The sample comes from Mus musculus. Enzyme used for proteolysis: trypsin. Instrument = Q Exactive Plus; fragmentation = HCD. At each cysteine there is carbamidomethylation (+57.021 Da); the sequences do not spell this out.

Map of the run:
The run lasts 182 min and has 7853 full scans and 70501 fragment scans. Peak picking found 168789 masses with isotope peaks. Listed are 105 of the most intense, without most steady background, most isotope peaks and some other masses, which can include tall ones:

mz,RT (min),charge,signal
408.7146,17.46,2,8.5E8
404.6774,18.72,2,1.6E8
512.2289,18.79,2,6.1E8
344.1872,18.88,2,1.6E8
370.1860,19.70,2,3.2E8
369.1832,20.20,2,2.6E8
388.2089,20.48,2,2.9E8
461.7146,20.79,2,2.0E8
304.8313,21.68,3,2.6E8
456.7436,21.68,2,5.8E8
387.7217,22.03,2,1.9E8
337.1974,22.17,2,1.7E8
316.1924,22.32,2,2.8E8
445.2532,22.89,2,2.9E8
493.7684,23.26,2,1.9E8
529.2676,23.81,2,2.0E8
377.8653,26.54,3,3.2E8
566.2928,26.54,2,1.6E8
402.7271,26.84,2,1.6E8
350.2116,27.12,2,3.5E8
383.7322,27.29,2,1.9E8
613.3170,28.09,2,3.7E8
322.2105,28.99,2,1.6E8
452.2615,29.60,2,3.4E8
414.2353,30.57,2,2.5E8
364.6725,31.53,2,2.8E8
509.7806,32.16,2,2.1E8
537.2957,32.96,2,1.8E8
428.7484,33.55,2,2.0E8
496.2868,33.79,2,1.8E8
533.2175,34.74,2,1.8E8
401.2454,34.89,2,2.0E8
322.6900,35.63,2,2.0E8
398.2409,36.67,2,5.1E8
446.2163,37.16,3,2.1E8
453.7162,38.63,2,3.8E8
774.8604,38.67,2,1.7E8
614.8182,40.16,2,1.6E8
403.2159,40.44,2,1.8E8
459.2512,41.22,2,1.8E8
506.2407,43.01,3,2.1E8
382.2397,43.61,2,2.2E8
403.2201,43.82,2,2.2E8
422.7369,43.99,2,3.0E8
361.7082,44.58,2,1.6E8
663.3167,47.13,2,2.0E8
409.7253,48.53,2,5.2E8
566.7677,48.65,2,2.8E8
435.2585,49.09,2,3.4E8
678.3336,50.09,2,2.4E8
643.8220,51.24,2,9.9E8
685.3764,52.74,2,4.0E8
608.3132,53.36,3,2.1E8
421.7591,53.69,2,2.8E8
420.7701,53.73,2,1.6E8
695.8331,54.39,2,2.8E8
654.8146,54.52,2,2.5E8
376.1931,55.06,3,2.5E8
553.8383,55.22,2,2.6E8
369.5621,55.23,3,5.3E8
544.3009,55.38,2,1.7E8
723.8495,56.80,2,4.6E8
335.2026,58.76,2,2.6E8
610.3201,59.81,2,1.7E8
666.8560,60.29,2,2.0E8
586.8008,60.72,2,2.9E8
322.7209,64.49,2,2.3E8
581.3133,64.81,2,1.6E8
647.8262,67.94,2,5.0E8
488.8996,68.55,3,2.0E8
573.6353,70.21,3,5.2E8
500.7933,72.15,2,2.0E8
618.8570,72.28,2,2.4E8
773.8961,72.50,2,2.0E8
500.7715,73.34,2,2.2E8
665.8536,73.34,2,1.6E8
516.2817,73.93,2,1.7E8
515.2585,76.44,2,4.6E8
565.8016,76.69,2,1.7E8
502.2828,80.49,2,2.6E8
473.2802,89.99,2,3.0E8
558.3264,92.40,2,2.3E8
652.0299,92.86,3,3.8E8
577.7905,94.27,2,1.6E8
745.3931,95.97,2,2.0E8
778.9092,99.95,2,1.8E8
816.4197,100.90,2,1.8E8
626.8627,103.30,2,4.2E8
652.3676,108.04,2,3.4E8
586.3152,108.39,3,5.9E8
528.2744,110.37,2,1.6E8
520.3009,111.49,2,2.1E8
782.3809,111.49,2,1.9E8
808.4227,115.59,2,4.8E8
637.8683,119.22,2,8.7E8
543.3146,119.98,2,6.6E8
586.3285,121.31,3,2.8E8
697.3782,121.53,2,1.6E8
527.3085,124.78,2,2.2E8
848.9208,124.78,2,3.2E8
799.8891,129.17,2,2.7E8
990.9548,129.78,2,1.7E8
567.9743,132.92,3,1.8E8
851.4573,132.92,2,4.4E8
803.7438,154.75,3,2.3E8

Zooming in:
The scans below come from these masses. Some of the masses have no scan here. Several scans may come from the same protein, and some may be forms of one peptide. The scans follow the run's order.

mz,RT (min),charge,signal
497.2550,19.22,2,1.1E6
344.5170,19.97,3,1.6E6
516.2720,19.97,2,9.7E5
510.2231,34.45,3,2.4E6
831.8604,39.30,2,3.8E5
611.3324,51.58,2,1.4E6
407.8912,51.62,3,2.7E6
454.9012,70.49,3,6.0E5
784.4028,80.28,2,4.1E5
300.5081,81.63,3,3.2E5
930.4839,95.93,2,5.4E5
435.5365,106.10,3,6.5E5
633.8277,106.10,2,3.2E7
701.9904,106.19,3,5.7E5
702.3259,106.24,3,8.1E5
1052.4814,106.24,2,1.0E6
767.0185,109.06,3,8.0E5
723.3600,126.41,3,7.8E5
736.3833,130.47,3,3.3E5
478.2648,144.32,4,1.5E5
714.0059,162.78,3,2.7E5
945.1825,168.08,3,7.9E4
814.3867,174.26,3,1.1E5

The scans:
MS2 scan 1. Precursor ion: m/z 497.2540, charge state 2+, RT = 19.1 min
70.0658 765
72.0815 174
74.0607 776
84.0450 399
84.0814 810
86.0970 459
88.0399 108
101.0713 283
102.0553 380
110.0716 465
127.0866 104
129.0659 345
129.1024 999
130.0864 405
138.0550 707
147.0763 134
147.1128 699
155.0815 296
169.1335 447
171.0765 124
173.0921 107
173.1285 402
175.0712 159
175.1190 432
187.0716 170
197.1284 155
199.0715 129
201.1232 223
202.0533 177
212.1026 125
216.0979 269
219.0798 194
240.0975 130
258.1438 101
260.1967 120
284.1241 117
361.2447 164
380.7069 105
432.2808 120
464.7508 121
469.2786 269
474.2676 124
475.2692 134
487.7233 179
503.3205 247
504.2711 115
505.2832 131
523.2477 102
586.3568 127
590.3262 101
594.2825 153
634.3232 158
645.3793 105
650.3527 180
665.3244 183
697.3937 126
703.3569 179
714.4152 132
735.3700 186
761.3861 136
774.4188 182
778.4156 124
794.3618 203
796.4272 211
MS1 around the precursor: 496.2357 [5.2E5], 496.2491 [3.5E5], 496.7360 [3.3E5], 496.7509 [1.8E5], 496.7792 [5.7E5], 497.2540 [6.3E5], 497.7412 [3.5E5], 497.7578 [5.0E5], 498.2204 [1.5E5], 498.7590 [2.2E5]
Peak labels: [(147.1128, "y1 +K"), (260.1967, "y2 +I"), (361.2447, "y3 +T"), (432.2808, "y4 +A"), (503.3205, "y5 +A"), (650.3527, "y6 +M[Oxidation]"), (778.4156, "y7 +Q"), (216.0979, "b2 +TN"), (129.1024, "y1-H2O"), (130.0864, "y1-NH3"), (586.3568, "y6-CH4SO"), (714.4152, "y7-CH4SO"), (761.3861, "y7-NH3"), (380.7069, "y7-H2O++"), (199.0715, "b2-NH3"), (74.0607, "a1"), (84.0450, "Q-NH3 immonium"), (84.0814, "K-NH3 immonium"), (86.0970, "L/I immonium"), (101.0713, "Q immonium")]
Interpretation: TNQM[Oxidation]AATIK
Est. probability: 99%

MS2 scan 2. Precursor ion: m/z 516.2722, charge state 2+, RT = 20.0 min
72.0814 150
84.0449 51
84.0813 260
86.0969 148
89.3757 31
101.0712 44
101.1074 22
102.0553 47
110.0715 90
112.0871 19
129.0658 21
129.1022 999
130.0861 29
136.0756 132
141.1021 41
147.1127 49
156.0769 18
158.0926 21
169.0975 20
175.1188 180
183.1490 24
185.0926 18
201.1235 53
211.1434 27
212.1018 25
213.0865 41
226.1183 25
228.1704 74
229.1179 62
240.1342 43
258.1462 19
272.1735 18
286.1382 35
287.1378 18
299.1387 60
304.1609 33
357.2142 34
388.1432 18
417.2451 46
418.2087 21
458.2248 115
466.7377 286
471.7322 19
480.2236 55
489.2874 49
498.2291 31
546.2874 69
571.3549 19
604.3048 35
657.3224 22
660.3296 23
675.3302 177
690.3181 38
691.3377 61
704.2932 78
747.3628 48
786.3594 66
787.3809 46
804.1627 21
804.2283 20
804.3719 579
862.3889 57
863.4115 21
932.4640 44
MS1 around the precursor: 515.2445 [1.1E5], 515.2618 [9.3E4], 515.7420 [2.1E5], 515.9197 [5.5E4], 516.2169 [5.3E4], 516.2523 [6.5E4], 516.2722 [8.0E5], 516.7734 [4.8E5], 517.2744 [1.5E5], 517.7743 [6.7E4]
Peak labels: [(175.1188, "y1 +R"), (304.1609, "y2 +E"), (417.2451, "y3 +I"), (546.2874, "y4 +E"), (675.3302, "y5 +E"), (804.3719, "y6 +E"), (932.4640, "y7 +K"), (466.7377, "y7++"), (228.1704, "b2 +VK"), (357.2142, "b3 +E"), (158.0926, "y1-NH3"), (287.1378, "y2-NH3"), (657.3224, "y5-H2O"), (786.3594, "y6-H2O"), (458.2248, "y7-NH3++"), (211.1434, "b2-NH3"), (240.1342, "int(KE-H2O)"), (258.1462, "int(KE)"), (72.0814, "V immonium"), (84.0449, "E-H2O immonium"), (84.0813, "K-NH3 immonium"), (86.0969, "L/I immonium"), (101.1074, "K immonium"), (102.0553, "E immonium"), (112.0871, "R-NH3 immonium")]
Interpretation: VKEEEIER
Est. probability: 99%

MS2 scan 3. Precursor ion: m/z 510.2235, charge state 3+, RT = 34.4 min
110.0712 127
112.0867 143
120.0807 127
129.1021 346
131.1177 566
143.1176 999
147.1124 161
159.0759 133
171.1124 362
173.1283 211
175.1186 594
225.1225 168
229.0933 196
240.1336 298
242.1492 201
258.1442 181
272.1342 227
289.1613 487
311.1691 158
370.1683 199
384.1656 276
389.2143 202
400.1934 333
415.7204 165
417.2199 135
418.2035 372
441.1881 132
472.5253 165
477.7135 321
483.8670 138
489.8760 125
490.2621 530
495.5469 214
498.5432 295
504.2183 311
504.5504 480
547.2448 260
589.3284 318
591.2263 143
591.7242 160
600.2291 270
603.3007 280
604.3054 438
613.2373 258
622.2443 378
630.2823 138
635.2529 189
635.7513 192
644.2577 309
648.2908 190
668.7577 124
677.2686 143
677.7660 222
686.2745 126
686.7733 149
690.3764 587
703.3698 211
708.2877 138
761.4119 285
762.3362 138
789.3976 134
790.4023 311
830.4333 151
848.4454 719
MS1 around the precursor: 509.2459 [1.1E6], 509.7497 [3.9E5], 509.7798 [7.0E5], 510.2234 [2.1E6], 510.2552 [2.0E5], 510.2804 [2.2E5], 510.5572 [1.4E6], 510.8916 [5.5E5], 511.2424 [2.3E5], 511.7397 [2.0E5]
Peak labels: no ion series assigned
Interpretation: unknown
Seems to contain ions of: GLSATVTGGQK, 2+, precursor 509.78. Ions: y1 147.1124, b2 171.1124, b3 258.1442, y4 389.2143, y5 490.2621, y6 589.3284, y7 690.3764, y8 761.4119, y9 848.4454

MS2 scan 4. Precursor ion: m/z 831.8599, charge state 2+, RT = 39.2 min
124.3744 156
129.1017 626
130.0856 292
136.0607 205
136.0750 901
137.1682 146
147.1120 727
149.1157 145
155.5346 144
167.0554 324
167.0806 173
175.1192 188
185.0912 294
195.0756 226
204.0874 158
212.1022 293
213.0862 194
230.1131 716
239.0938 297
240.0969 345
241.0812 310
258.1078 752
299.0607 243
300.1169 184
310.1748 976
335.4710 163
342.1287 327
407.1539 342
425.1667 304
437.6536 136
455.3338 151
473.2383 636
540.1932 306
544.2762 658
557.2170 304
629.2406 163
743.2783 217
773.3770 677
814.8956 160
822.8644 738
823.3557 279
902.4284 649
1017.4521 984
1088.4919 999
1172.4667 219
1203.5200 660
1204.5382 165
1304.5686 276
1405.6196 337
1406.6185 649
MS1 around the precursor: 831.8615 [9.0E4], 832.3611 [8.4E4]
Peak labels: [(147.1120, "y1 +K"), (310.1748, "y2 +Y"), (473.2383, "y3 +Y"), (544.2762, "y4 +A"), (773.3770, "y6 +TQ"), (902.4284, "y7 +E"), (1017.4521, "y8 +D"), (1088.4919, "y9 +A"), (1203.5200, "y10 +D"), (1304.5686, "y11 +T"), (1405.6196, "y12 +T"), (258.1078, "b2 +QE"), (129.1017, "y1-H2O"), (130.0856, "y1-NH3"), (240.0969, "b2-H2O"), (241.0812, "b2-NH3"), (342.1287, "b3-NH3"), (557.2170, "b5-H2O"), (629.2406, "b6-NH3"), (743.2783, "b7-H2O"), (1172.4667, "b11-H2O"), (230.1131, "a2"), (822.8644, "parent-H2O++"), (823.3557, "parent-NH3++"), (136.0750, "Y immonium")]
Interpretation: QETTDADETQAYYK
Est. probability: 99%

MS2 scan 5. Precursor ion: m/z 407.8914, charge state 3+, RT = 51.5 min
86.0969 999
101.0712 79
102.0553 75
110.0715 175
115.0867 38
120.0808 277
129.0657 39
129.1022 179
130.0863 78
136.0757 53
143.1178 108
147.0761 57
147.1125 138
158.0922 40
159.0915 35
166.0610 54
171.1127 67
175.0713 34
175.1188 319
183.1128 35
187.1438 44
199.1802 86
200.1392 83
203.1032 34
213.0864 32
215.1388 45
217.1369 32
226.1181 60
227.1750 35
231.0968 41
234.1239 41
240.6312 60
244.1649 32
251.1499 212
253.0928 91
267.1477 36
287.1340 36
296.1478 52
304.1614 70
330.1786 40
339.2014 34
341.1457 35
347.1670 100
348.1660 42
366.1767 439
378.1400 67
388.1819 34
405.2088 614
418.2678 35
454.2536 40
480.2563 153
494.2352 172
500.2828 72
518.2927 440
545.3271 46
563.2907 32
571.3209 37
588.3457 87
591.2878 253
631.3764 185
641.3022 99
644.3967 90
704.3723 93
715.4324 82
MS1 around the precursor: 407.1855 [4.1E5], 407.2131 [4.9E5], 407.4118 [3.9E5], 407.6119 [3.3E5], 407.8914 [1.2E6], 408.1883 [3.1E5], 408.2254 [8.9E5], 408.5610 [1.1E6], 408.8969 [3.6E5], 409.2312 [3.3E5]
Peak labels: [(175.1188, "y1 +R"), (304.1614, "y2 +E"), (405.2088, "y3 +T"), (518.2927, "y4 +L"), (631.3764, "y5 +L"), (251.1499, "b2 +IH"), (366.1767, "b3 +D"), (591.2878, "b5 +PQ"), (296.1478, "b5++"), (704.3723, "b6 +L"), (158.0922, "y1-NH3"), (287.1340, "y2-NH3"), (388.1819, "y3-NH3"), (500.2828, "y4-H2O"), (348.1660, "b3-H2O"), (563.2907, "a5"), (187.1438, "int(LT-CO)"), (199.1802, "int(LL-CO)"), (203.1032, "int(TE-CO)"), (213.0864, "int(DP)"), (215.1388, "int(LT)"), (226.1181, "int(PQ)"), (227.1750, "int(LL)"), (231.0968, "int(TE)"), (253.0928, "int(HD)"), (339.2014, "int(PQL)"), (341.1457, "int(DPQ)"), (86.0969, "L/I immonium"), (101.0712, "Q immonium"), (102.0553, "E immonium"), (110.0715, "H immonium")]
Interpretation: IHDPQLLTER
Est. probability: 99%

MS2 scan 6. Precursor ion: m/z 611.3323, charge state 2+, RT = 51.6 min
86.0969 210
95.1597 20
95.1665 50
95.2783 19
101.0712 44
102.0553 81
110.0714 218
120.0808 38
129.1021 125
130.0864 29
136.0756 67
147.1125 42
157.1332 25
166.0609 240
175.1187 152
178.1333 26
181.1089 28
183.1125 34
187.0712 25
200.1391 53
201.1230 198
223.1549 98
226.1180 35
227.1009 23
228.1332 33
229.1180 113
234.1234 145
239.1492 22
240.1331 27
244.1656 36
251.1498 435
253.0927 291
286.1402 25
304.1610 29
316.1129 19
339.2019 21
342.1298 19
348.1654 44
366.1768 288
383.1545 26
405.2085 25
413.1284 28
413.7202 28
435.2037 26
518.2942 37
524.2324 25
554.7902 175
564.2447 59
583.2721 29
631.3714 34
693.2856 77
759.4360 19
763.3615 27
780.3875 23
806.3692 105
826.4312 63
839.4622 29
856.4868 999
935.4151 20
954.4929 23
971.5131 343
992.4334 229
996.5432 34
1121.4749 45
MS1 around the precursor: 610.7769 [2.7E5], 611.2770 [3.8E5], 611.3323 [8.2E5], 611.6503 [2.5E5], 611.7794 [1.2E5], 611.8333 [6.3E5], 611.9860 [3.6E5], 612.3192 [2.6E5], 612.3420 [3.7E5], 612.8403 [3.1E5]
The same neutral mass as scan 5, in a different charge state and at about the same time. Recurring here: scan 5's b2, b3, y1, y2, y3, y4 and y5.
Peak labels: [(175.1187, "y1 +R"), (304.1610, "y2 +E"), (405.2085, "y3 +T"), (518.2942, "y4 +L"), (631.3714, "y5 +L"), (759.4360, "y6 +Q"), (856.4868, "y7 +P"), (971.5131, "y8 +D"), (554.7902, "y9++ +H"), (251.1498, "b2 +IH"), (366.1768, "b3 +D"), (839.4622, "y7-NH3"), (954.4929, "y8-NH3"), (348.1654, "b3-H2O"), (223.1549, "a2"), (226.1180, "int(PQ)"), (253.0927, "int(HD)"), (339.2019, "int(PQL)"), (86.0969, "L/I immonium"), (101.0712, "Q immonium"), (102.0553, "E immonium"), (110.0714, "H immonium")]
Interpretation: IHDPQLLTER
Est. probability: 99%
Probable co-eluting peptide: VEGELEEMER, 2+, precursor 610.78. Ions: b2 229.1180, b3 286.1402, y3 435.2037, y4 564.2447, y5 693.2856, y6 806.3692, y7 935.4151, y8 992.4334, y9 1121.4749

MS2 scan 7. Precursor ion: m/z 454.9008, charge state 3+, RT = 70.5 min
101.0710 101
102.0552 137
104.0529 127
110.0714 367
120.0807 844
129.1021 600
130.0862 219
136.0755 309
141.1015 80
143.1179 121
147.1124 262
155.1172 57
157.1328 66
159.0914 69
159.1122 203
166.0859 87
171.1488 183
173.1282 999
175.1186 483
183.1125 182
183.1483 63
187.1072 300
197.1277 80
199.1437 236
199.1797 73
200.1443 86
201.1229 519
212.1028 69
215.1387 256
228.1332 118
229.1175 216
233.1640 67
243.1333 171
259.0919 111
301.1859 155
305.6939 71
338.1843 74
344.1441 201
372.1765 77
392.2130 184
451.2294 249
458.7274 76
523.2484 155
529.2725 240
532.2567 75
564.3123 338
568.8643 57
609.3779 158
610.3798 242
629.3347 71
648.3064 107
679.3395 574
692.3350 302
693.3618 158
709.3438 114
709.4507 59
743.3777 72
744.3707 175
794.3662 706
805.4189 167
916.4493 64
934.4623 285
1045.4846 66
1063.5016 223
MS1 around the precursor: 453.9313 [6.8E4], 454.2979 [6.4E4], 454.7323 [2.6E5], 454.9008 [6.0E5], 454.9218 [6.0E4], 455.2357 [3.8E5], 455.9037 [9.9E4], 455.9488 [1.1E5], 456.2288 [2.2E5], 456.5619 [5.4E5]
Peak labels: [(147.1124, "y1 +K"), (392.2130, "y4 +GST"), (529.2725, "y5 +H"), (692.3350, "y6 +Y"), (805.4189, "y7 +I"), (934.4623, "y8 +E"), (1063.5016, "y9 +E"), (532.2567, "y9++"), (187.1072, "b2 +VS"), (129.1021, "y1-H2O"), (130.0862, "y1-NH3"), (916.4493, "y8-H2O"), (458.7274, "y8-H2O++"), (1045.4846, "y9-H2O"), (523.2484, "y9-H2O++"), (159.1122, "a2"), (372.1765, "int(LEE)"), (102.0552, "E immonium"), (110.0714, "H immonium"), (136.0755, "Y immonium")]
Interpretation: VSLEEIYHGSTK
Est. probability: 99%
Probable co-eluting peptide: IDDIFER, 2+, precursor 454.23. Ions: y1 175.1186, b2 229.1175, b3 344.1441, y3 451.2294, y4 564.3123, y5 679.3395, y6 794.3662

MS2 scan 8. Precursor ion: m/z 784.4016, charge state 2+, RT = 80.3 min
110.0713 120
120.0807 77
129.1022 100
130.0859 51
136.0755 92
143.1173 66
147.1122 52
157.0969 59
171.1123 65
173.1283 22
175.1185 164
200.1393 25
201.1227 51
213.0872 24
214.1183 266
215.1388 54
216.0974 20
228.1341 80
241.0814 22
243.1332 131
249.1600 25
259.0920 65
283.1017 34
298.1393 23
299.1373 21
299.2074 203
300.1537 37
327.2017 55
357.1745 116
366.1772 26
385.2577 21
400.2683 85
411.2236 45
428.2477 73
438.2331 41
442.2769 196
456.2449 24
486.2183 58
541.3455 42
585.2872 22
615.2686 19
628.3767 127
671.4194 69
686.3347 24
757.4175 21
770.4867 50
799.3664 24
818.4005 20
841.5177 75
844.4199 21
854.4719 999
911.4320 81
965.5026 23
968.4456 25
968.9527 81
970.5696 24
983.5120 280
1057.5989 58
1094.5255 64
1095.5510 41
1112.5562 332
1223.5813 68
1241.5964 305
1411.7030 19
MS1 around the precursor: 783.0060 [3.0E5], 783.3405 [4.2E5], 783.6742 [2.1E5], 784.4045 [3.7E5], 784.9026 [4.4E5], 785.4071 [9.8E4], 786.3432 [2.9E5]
Peak labels: [(175.1185, "y1 +R"), (385.2577, "y3 +PL"), (442.2769, "y4 +G"), (541.3455, "y5 +V"), (628.3767, "y6 +S"), (757.4175, "y7 +E"), (854.4719, "y8 +P"), (983.5120, "y9 +E"), (1112.5562, "y10 +E"), (1241.5964, "y11 +E"), (1411.7030, "y13 +GL"), (157.0969, "b2 +VG"), (214.1183, "b3 +G"), (327.2017, "b4 +L"), (456.2449, "b5 +E"), (585.2872, "b6 +E"), (965.5026, "y9-H2O"), (1223.5813, "y11-H2O"), (438.2331, "b5-H2O"), (129.1022, "a2"), (299.2074, "a4"), (428.2477, "a5"), (143.1173, "int(GL-CO)"), (171.1123, "int(GL)"), (215.1388, "int(LE-CO)"), (228.1341, "int(GGL)"), (241.0814, "int(EE-H2O)"), (243.1332, "int(LE)"), (259.0920, "int(EE)"), (300.1537, "int(GLE)"), (357.1745, "int(GGLE)")]
Interpretation: VGGLEEEPESVGPLR
Est. probability: 99%

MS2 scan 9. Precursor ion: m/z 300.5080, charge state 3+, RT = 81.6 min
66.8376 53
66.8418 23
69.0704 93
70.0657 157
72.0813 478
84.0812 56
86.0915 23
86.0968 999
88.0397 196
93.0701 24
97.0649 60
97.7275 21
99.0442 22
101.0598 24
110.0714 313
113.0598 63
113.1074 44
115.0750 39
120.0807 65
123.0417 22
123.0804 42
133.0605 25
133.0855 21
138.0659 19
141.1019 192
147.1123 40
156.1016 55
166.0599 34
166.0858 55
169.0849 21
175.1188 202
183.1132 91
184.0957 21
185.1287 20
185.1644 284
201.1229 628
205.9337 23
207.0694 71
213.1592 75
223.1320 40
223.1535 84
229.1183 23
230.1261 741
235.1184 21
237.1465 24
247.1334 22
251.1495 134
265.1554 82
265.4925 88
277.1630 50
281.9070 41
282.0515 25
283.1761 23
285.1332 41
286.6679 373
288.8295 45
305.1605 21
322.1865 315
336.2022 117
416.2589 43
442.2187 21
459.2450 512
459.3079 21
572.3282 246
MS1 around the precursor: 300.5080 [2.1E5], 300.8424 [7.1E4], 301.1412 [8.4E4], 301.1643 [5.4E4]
Peak labels: [(175.1188, "y1 +R"), (322.1865, "y2 +F"), (459.2450, "y3 +H"), (230.1261, "y3++"), (572.3282, "y4 +L"), (286.6679, "y4++"), (336.2022, "y5++ +V"), (229.1183, "b2 +DL"), (305.1605, "y2-NH3"), (442.2187, "y3-NH3"), (88.0397, "a1"), (201.1229, "a2"), (185.1644, "int(LV-CO)"), (213.1592, "int(LV)"), (223.1535, "int(LH-CO)"), (251.1495, "int(LH)"), (285.1332, "int(HF)"), (72.0813, "V immonium"), (86.0968, "L/I immonium"), (110.0714, "H immonium"), (120.0807, "F immonium")]
Interpretation: DLVLHFR
Est. probability: 99%

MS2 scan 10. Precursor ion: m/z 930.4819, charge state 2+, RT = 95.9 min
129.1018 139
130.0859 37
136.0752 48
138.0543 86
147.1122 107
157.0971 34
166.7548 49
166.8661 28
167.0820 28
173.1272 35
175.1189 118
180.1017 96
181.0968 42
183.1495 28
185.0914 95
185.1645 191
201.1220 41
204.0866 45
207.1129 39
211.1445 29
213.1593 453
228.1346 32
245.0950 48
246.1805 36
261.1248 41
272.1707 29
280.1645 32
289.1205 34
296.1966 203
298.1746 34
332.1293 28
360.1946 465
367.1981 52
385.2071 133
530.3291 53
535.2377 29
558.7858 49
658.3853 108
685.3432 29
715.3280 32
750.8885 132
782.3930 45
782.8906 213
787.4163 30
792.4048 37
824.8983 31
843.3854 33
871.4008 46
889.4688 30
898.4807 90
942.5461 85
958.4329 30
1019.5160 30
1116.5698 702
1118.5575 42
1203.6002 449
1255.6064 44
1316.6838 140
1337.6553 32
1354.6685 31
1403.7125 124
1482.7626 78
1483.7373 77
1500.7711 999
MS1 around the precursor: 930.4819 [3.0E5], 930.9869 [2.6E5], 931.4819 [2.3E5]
Peak labels: [(147.1122, "y1 +K"), (246.1805, "y2 +V"), (530.3291, "y5 +GNI"), (658.3853, "y6 +Q"), (1019.5160, "y9 +TME"), (1116.5698, "y10 +P"), (558.7858, "y10++"), (1203.6002, "y11 +S"), (1316.6838, "y12 +L"), (1403.7125, "y13 +S"), (1500.7711, "y14 +P"), (750.8885, "y14++"), (213.1593, "b2 +VL"), (360.1946, "b3 +M[Oxidation]"), (129.1018, "y1-H2O"), (130.0859, "y1-NH3"), (1482.7626, "y14-H2O"), (1483.7373, "y14-NH3"), (296.1966, "b3-CH4SO"), (185.1645, "a2"), (898.4807, "parent-CH4SO++"), (157.0971, "int(PS-CO)"), (167.0820, "int(PS-H2O)"), (173.1272, "int(SL-CO)"), (185.0914, "int(PS)"), (201.1220, "int(SL)"), (228.1346, "int(NI)"), (245.0950, "int(M[Oxidation]P)"), (261.1248, "int(LM[Oxidation])"), (280.1645, "int(PSL-H2O)"), (298.1746, "int(PSL)"), (332.1293, "int(M[Oxidation]PS)"), (385.2071, "int(PSLS)")]
Interpretation: VLM[Oxidation]PSLSPTMEQGNIVK
Est. probability: 99%

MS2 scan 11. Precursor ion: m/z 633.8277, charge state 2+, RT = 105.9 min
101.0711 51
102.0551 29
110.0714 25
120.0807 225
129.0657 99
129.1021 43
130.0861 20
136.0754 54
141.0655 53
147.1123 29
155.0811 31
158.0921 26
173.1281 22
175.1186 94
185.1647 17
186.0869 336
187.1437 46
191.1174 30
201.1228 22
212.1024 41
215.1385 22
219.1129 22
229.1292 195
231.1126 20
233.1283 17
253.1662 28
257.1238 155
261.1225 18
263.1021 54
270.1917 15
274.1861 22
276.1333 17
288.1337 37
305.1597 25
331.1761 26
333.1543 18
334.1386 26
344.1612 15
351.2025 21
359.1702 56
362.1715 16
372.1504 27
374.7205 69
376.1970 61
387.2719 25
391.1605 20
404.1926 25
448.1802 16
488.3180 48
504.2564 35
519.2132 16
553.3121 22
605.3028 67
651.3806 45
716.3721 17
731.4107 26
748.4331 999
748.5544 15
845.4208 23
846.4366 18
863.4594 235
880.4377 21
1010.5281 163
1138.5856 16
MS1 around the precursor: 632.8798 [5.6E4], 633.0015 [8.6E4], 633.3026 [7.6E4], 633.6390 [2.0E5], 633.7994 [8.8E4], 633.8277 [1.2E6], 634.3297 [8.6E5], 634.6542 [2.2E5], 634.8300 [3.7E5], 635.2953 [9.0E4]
Peak labels: [(175.1186, "y1 +R"), (274.1861, "y2 +V"), (387.2719, "y3 +L"), (488.3180, "y4 +T"), (651.3806, "y5 +Y"), (748.4331, "y6 +P"), (374.7205, "y6++"), (863.4594, "y7 +D"), (1010.5281, "y8 +F"), (1138.5856, "y10 +GA"), (129.0657, "b2 +AG"), (186.0869, "b3 +G"), (257.1238, "b4 +A"), (404.1926, "b5 +F"), (519.2132, "b6 +D"), (731.4107, "y6-NH3"), (846.4366, "y7-NH3"), (101.0711, "a2"), (158.0921, "a3"), (229.1292, "a4"), (376.1970, "a5"), (187.1437, "int(TL-CO)"), (191.1174, "int(AF-CO)"), (215.1385, "int(TL)"), (219.1129, "int(AF)"), (233.1283, "int(PY-CO)"), (261.1225, "int(PY)"), (263.1021, "int(FD)"), (276.1333, "int(GAF)"), (333.1543, "int(GGAF)"), (334.1386, "int(AFD)"), (344.1612, "int(PYT-H2O)"), (362.1715, "int(PYT)"), (391.1605, "int(GAFD)"), (120.0807, "F immonium"), (136.0754, "Y immonium")]
Interpretation: AGGAFDPYTLVR
Est. probability: 99%

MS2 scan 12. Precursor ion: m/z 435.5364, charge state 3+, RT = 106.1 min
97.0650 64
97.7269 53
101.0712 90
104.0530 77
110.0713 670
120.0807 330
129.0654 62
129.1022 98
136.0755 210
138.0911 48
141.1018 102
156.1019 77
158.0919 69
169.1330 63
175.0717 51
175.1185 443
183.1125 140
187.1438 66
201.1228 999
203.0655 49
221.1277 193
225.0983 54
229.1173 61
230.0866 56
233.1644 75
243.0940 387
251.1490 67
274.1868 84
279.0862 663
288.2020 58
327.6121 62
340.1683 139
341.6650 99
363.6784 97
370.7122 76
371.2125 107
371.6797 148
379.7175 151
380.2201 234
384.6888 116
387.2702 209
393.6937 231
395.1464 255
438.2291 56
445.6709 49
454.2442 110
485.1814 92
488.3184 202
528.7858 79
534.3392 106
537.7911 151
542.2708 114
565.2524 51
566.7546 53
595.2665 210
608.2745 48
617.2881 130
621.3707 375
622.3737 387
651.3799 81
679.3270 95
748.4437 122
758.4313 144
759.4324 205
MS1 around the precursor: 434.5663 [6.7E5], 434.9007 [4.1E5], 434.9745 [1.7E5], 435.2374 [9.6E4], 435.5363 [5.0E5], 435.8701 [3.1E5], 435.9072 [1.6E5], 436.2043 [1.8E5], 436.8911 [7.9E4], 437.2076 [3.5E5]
Relative to scan 11, the neutral mass is about 37.95 Da heavier. Shared peaks include that scan's b2, y1, y2, y3, y4 and y5.
Peak labels: [(175.1185, "y1 +R"), (274.1868, "y2 +V"), (387.2702, "y3 +L"), (488.3184, "y4 +T"), (651.3799, "y5 +Y"), (129.0654, "b2 +AG"), (608.2745, "y11-H2O++"), (101.0712, "a2"), (158.0919, "a3"), (120.0807, "F immonium"), (136.0755, "Y immonium")]
Interpretation: AGGAFDPYTLVR with a calcium ion in place of two protons (+37.947 Da) (unlocalised)
Est. probability: 75%

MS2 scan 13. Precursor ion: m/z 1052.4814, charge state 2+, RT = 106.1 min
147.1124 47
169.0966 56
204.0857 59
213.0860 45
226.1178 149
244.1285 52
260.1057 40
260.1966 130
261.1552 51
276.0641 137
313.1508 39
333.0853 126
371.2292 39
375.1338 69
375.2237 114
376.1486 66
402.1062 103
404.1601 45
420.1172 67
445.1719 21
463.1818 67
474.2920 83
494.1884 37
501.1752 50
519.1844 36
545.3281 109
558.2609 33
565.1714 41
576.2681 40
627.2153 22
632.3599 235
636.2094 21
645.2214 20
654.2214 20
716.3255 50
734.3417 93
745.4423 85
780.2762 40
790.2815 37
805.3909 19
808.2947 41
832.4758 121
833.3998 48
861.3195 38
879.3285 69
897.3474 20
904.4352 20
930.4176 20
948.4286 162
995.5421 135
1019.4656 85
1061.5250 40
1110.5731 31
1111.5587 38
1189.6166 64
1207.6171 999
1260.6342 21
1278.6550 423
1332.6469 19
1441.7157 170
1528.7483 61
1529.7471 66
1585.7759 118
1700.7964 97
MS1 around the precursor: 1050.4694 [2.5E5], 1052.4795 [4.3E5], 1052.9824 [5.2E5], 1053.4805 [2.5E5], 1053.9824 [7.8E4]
Peak labels: [(147.1124, "y1 +K"), (260.1966, "y2 +L"), (375.2237, "y3 +D"), (474.2920, "y4 +V"), (545.3281, "y5 +A"), (632.3599, "y6 +S"), (745.4423, "y7 +L"), (832.4758, "y8 +S"), (995.5421, "y9 +Y"), (1110.5731, "y10 +D"), (1207.6171, "y11 +P"), (1278.6550, "y12 +A"), (1441.7157, "y13 +Y"), (1528.7483, "y14 +S"), (1585.7759, "y15 +G"), (1700.7964, "y16 +D"), (244.1285, "b3 +GSV"), (404.1601, "b4 +C"), (519.1844, "b5 +D"), (897.3474, "b9"), (1189.6166, "y11-H2O"), (1260.6342, "y12-H2O"), (226.1178, "b3-H2O"), (501.1752, "b5-H2O"), (808.2947, "b8-H2O"), (879.3285, "b9-H2O"), (169.0966, "int(AP)"), (213.0860, "int(PD)"), (260.1057, "int(VC)"), (276.0641, "int(CD)"), (333.0853, "int(CDG)"), (371.2292, "int(LSAV)"), (375.1338, "int(VCD)"), (376.1486, "int(PDY)"), (420.1172, "int(CDGS)"), (463.1818, "int(PDYS)"), (576.2681, "int(PDYSL)"), (1529.7471, "y14 M+1")]
Interpretation: GSVCDGSYAPDYSLSAVDLK
Est. probability: 99%

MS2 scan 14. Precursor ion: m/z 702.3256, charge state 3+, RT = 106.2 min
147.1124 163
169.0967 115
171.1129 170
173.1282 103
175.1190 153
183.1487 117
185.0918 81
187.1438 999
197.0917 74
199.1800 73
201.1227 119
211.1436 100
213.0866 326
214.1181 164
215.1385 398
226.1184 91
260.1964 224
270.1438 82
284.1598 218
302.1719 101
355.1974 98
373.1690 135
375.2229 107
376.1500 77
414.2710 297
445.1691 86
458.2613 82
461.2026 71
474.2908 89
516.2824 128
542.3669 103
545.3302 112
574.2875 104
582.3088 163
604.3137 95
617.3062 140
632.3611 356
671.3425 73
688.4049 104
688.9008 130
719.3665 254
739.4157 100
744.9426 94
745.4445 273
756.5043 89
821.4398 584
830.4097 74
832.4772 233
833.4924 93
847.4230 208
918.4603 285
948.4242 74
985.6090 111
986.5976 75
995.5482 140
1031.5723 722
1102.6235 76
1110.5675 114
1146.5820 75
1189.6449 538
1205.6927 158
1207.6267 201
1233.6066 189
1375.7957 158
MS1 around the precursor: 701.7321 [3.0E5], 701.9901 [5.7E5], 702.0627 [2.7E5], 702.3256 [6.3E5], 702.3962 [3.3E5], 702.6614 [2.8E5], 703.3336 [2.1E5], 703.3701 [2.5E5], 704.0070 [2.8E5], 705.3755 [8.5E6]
Peak labels: [(147.1124, "y1 +K"), (260.1964, "y2 +L"), (375.2229, "y3 +D"), (474.2908, "y4 +V"), (545.3302, "y5 +A"), (632.3611, "y6 +S"), (745.4445, "y7 +L"), (832.4772, "y8 +S"), (995.5482, "y9 +Y"), (1110.5675, "y10 +D"), (1207.6267, "y11 +P"), (604.3137, "y11++"), (226.1184, "b3-H2O")]
Interpretation: GSVCDGSYAPDYSLSAVDLK via the M+1 peak
Est. probability: 99%

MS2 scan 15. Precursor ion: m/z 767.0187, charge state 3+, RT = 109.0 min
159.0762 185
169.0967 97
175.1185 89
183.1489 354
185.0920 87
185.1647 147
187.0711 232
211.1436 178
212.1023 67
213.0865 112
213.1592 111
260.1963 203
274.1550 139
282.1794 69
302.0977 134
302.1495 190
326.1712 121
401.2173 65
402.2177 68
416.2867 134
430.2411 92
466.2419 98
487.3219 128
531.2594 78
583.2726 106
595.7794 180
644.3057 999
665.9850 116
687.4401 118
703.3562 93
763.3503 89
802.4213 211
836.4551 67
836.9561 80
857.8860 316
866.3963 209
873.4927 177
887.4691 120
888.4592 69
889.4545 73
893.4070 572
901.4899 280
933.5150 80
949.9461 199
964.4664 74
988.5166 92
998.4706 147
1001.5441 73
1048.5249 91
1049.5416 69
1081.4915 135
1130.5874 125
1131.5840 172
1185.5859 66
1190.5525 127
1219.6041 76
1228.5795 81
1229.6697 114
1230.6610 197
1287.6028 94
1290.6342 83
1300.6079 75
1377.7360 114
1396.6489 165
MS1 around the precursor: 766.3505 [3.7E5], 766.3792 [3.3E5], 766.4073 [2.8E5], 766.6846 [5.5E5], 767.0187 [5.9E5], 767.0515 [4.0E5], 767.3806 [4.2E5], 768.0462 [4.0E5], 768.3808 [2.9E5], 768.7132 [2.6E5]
Peak labels: no ion series assigned
Interpretation: unassigned
Seems to contain ions of: QRPYSVAVPAFSQGLDDYGAR, 3+, precursor 766.38. Ions: y1 175.1185, y4 466.2419, b7 802.4213, y8 866.3963, b8 901.4899, y10 1081.4915, y13 1396.6489

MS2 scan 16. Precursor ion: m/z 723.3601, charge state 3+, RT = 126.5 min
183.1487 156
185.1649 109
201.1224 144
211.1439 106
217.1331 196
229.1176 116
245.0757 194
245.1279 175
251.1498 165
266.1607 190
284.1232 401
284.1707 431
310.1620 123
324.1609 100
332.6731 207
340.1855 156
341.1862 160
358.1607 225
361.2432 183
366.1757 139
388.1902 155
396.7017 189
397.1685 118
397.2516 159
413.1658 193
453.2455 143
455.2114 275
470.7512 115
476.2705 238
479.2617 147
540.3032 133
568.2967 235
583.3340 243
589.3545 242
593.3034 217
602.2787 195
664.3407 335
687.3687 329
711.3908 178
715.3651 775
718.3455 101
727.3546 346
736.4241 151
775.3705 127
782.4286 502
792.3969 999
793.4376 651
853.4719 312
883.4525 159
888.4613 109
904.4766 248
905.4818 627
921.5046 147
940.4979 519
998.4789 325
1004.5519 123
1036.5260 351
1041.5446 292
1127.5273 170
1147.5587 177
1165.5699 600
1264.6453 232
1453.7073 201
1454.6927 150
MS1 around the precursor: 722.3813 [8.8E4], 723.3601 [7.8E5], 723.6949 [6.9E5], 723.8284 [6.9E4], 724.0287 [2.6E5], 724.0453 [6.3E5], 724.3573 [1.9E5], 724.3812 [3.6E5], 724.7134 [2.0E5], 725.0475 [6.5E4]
Peak labels: [(284.1707, "y2 +HK"), (397.2516, "y3 +L"), (583.3340, "y4 +W"), (711.3908, "y5 +Q"), (782.4286, "y6 +A"), (853.4719, "y7 +A"), (940.4979, "y8 +S"), (470.7512, "y8++"), (1041.5446, "y9 +T"), (1453.7073, "y13"), (727.3546, "y13++"), (245.1279, "b2 +FP"), (602.2787, "b5 +LED"), (715.3651, "b6 +I"), (883.4525, "b8 +PA"), (998.4789, "b9 +D"), (1127.5273, "b10 +E"), (266.1607, "y2-H2O"), (718.3455, "y13-H2O++"), (217.1331, "a2"), (687.3687, "a6"), (284.1232, "int(PAD)"), (340.1855, "int(PLE)"), (358.1607, "int(LED)"), (413.1658, "int(PADE)"), (455.2114, "int(PLED)"), (568.2967, "int(PLEDI)")]
Interpretation: FPLEDIPADETSAAQWLHK
Est. probability: 99%
Probable co-eluting peptide: LHDINAQLVEDQGFLDTLK, 3+, precursor 723.71. Ions: b2 251.1498, y3 361.2432, b3 366.1757, y4 476.2705, b4 479.2617, y5 589.3545, b5 593.3034, b6 664.3407, y6 736.4241, b7 792.3969, y7 793.4376, b8 905.4818, y8 921.5046, b9 1004.5519, y9 1036.5260, y10 1165.5699, y11 1264.6453

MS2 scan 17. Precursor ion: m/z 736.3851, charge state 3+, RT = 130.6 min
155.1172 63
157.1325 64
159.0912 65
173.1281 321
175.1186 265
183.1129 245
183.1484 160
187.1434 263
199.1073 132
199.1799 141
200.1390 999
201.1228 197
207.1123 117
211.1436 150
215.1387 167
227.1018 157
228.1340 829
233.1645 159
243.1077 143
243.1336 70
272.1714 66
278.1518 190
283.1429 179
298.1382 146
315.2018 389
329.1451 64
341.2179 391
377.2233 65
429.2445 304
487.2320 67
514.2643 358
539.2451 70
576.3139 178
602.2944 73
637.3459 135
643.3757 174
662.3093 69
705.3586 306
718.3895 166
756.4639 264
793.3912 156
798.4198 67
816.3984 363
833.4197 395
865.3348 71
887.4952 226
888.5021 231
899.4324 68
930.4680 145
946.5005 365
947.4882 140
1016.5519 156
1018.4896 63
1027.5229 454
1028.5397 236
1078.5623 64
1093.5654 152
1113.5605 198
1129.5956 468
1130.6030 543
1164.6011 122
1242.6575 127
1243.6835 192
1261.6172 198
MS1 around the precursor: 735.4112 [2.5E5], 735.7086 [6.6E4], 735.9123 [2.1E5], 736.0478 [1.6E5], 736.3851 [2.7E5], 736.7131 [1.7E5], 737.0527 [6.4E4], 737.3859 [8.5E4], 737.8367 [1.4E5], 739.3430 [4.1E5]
Peak labels: no ion series assigned
Interpretation: no confident match
Seems to contain ions of: NLINQMLTINPAK, 2+, precursor 735.41. Ions: b2 228.1340, y3 315.2018, b3 341.2179, y4 429.2445, y6 643.3757, y7 756.4639

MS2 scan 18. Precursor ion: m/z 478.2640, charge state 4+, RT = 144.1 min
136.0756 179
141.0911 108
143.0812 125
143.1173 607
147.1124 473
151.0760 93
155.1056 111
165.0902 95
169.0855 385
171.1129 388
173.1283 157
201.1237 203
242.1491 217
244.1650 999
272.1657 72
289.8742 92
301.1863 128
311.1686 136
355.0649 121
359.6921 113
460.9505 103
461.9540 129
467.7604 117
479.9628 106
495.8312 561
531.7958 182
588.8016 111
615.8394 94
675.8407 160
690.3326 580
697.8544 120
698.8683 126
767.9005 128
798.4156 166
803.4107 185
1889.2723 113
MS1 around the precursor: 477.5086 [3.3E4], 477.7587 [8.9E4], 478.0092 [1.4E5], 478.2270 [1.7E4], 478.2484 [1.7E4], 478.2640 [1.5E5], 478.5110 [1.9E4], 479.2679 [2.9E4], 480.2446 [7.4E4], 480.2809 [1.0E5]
Peak labels: no ion series assigned
Interpretation: unknown

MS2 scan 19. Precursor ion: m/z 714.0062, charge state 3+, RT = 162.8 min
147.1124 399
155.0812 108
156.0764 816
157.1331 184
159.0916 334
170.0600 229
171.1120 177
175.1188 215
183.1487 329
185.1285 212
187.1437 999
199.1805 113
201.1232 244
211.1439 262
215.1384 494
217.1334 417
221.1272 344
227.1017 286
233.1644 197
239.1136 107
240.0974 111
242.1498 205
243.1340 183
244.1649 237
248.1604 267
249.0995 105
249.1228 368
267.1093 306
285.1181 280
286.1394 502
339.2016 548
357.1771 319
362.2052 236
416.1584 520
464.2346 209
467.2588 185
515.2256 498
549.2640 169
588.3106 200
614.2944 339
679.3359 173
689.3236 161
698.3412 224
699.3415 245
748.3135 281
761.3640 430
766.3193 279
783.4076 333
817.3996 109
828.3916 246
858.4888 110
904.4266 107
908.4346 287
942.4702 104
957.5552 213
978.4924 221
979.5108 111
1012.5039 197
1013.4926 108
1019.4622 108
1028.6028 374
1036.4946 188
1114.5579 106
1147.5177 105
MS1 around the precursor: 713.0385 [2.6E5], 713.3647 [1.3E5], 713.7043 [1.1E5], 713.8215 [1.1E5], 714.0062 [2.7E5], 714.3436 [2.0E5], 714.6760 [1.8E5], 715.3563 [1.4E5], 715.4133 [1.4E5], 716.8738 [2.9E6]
Peak labels: [(156.0764, "y1 +H"), (285.1181, "y2 +E"), (416.1584, "y3 +M"), (515.2256, "y4 +V"), (614.2944, "y5 +V"), (761.3640, "y6 +F"), (908.4346, "y7 +F"), (1036.4946, "y8 +Q"), (215.1384, "b2 +TL"), (766.3193, "b7"), (267.1093, "y2-H2O"), (1019.4622, "y8-NH3"), (1147.5177, "y9-NH3"), (679.3359, "y11-NH3++"), (748.3135, "b7-H2O"), (187.1437, "a2"), (339.2016, "int(PLQ)"), (467.2588, "int(PLQQ)")]
Interpretation: TLDSDYAPLQQFFVVMEH
Est. probability: 99%

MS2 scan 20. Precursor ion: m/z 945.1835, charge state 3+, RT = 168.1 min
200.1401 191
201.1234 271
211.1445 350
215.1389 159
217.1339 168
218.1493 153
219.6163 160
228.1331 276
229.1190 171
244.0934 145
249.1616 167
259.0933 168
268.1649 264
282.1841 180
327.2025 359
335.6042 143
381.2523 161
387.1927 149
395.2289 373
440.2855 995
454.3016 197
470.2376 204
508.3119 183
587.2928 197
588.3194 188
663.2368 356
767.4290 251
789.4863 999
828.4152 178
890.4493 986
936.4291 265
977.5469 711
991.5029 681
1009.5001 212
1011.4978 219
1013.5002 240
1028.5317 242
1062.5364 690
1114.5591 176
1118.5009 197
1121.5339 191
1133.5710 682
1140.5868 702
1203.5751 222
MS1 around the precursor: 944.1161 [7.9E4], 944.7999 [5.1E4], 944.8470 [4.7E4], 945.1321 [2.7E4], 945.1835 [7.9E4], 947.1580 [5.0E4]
Peak labels: [(395.2289, "y3 +FTK"), (508.3119, "y4 +I"), (789.4863, "y7 +PLA"), (977.5469, "y9 +GM"), (228.1331, "b2 +QV"), (327.2025, "b3 +V"), (440.2855, "b4 +L"), (200.1401, "a2"), (268.1649, "int(IPG)")]
Interpretation: QVVLIPGLISGLEEDQYGMPLAIFTK via the M+2 peak
Est. probability: 90%

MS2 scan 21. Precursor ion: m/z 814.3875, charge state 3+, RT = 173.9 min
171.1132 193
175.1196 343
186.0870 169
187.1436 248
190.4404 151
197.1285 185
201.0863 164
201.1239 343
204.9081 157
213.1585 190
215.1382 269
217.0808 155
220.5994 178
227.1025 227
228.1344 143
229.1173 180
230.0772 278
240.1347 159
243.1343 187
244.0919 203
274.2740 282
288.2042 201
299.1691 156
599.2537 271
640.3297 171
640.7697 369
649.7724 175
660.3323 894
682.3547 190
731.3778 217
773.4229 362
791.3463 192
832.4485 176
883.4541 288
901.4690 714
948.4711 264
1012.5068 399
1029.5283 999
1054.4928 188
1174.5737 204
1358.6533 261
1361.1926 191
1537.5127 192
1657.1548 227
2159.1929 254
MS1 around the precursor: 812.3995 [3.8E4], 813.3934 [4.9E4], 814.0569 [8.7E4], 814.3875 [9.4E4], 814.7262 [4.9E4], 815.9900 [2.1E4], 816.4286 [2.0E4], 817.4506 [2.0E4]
Peak labels: no ion series assigned
Interpretation: no reliable match

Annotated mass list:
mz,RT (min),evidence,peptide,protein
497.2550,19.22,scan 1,TNQM[Oxidation]AATIK,Rufy3
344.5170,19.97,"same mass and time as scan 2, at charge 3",VKEEEIER,Homer1
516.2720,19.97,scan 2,VKEEEIER,Homer1
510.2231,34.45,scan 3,unknown,-
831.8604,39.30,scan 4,QETTDADETQAYYK,Ermn
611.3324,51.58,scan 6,IHDPQLLTER,Dars1
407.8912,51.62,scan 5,IHDPQLLTER,Dars1
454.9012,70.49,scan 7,VSLEEIYHGSTK,Dnajb5
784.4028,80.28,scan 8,VGGLEEEPESVGPLR,Aplp2
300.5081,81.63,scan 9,DLVLHFR,Avl9
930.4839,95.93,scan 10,VLM[Oxidation]PSLSPTMEQGNIVK,Pdhx
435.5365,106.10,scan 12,AGGAFDPYTLVR + a calcium ion in place of two protons (+37.947 Da) (site open) (uncertain),"Syngr1, if the peptide is right"
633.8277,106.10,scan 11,AGGAFDPYTLVR,Syngr1
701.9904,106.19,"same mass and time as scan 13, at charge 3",GSVCDGSYAPDYSLSAVDLK,Pde1a
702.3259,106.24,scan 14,GSVCDGSYAPDYSLSAVDLK via the M+1 peak,Pde1a
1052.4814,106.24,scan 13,GSVCDGSYAPDYSLSAVDLK,Pde1a
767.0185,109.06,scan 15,unknown,-
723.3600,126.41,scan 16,FPLEDIPADETSAAQWLHK,Agpat3
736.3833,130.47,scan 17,unknown,-
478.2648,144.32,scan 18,unknown,-
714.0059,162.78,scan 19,TLDSDYAPLQQFFVVMEH,Rufy3
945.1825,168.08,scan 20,QVVLIPGLISGLEEDQYGMPLAIFTK via the M+2 peak,Avl9
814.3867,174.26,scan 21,unknown,-

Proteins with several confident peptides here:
- Scans 1 and 19: 2 peptides of Protein RUFY3 (Rufy3, Q9D394). These scans cover residues 93-110 and 433-441 of its 469 residues.
- Scans 9 and 20: 2 peptides of Late secretory pathway protein AVL9 homolog (Avl9, Q80U56). These scans cover residues 182-188 and 381-406 of its 649 residues.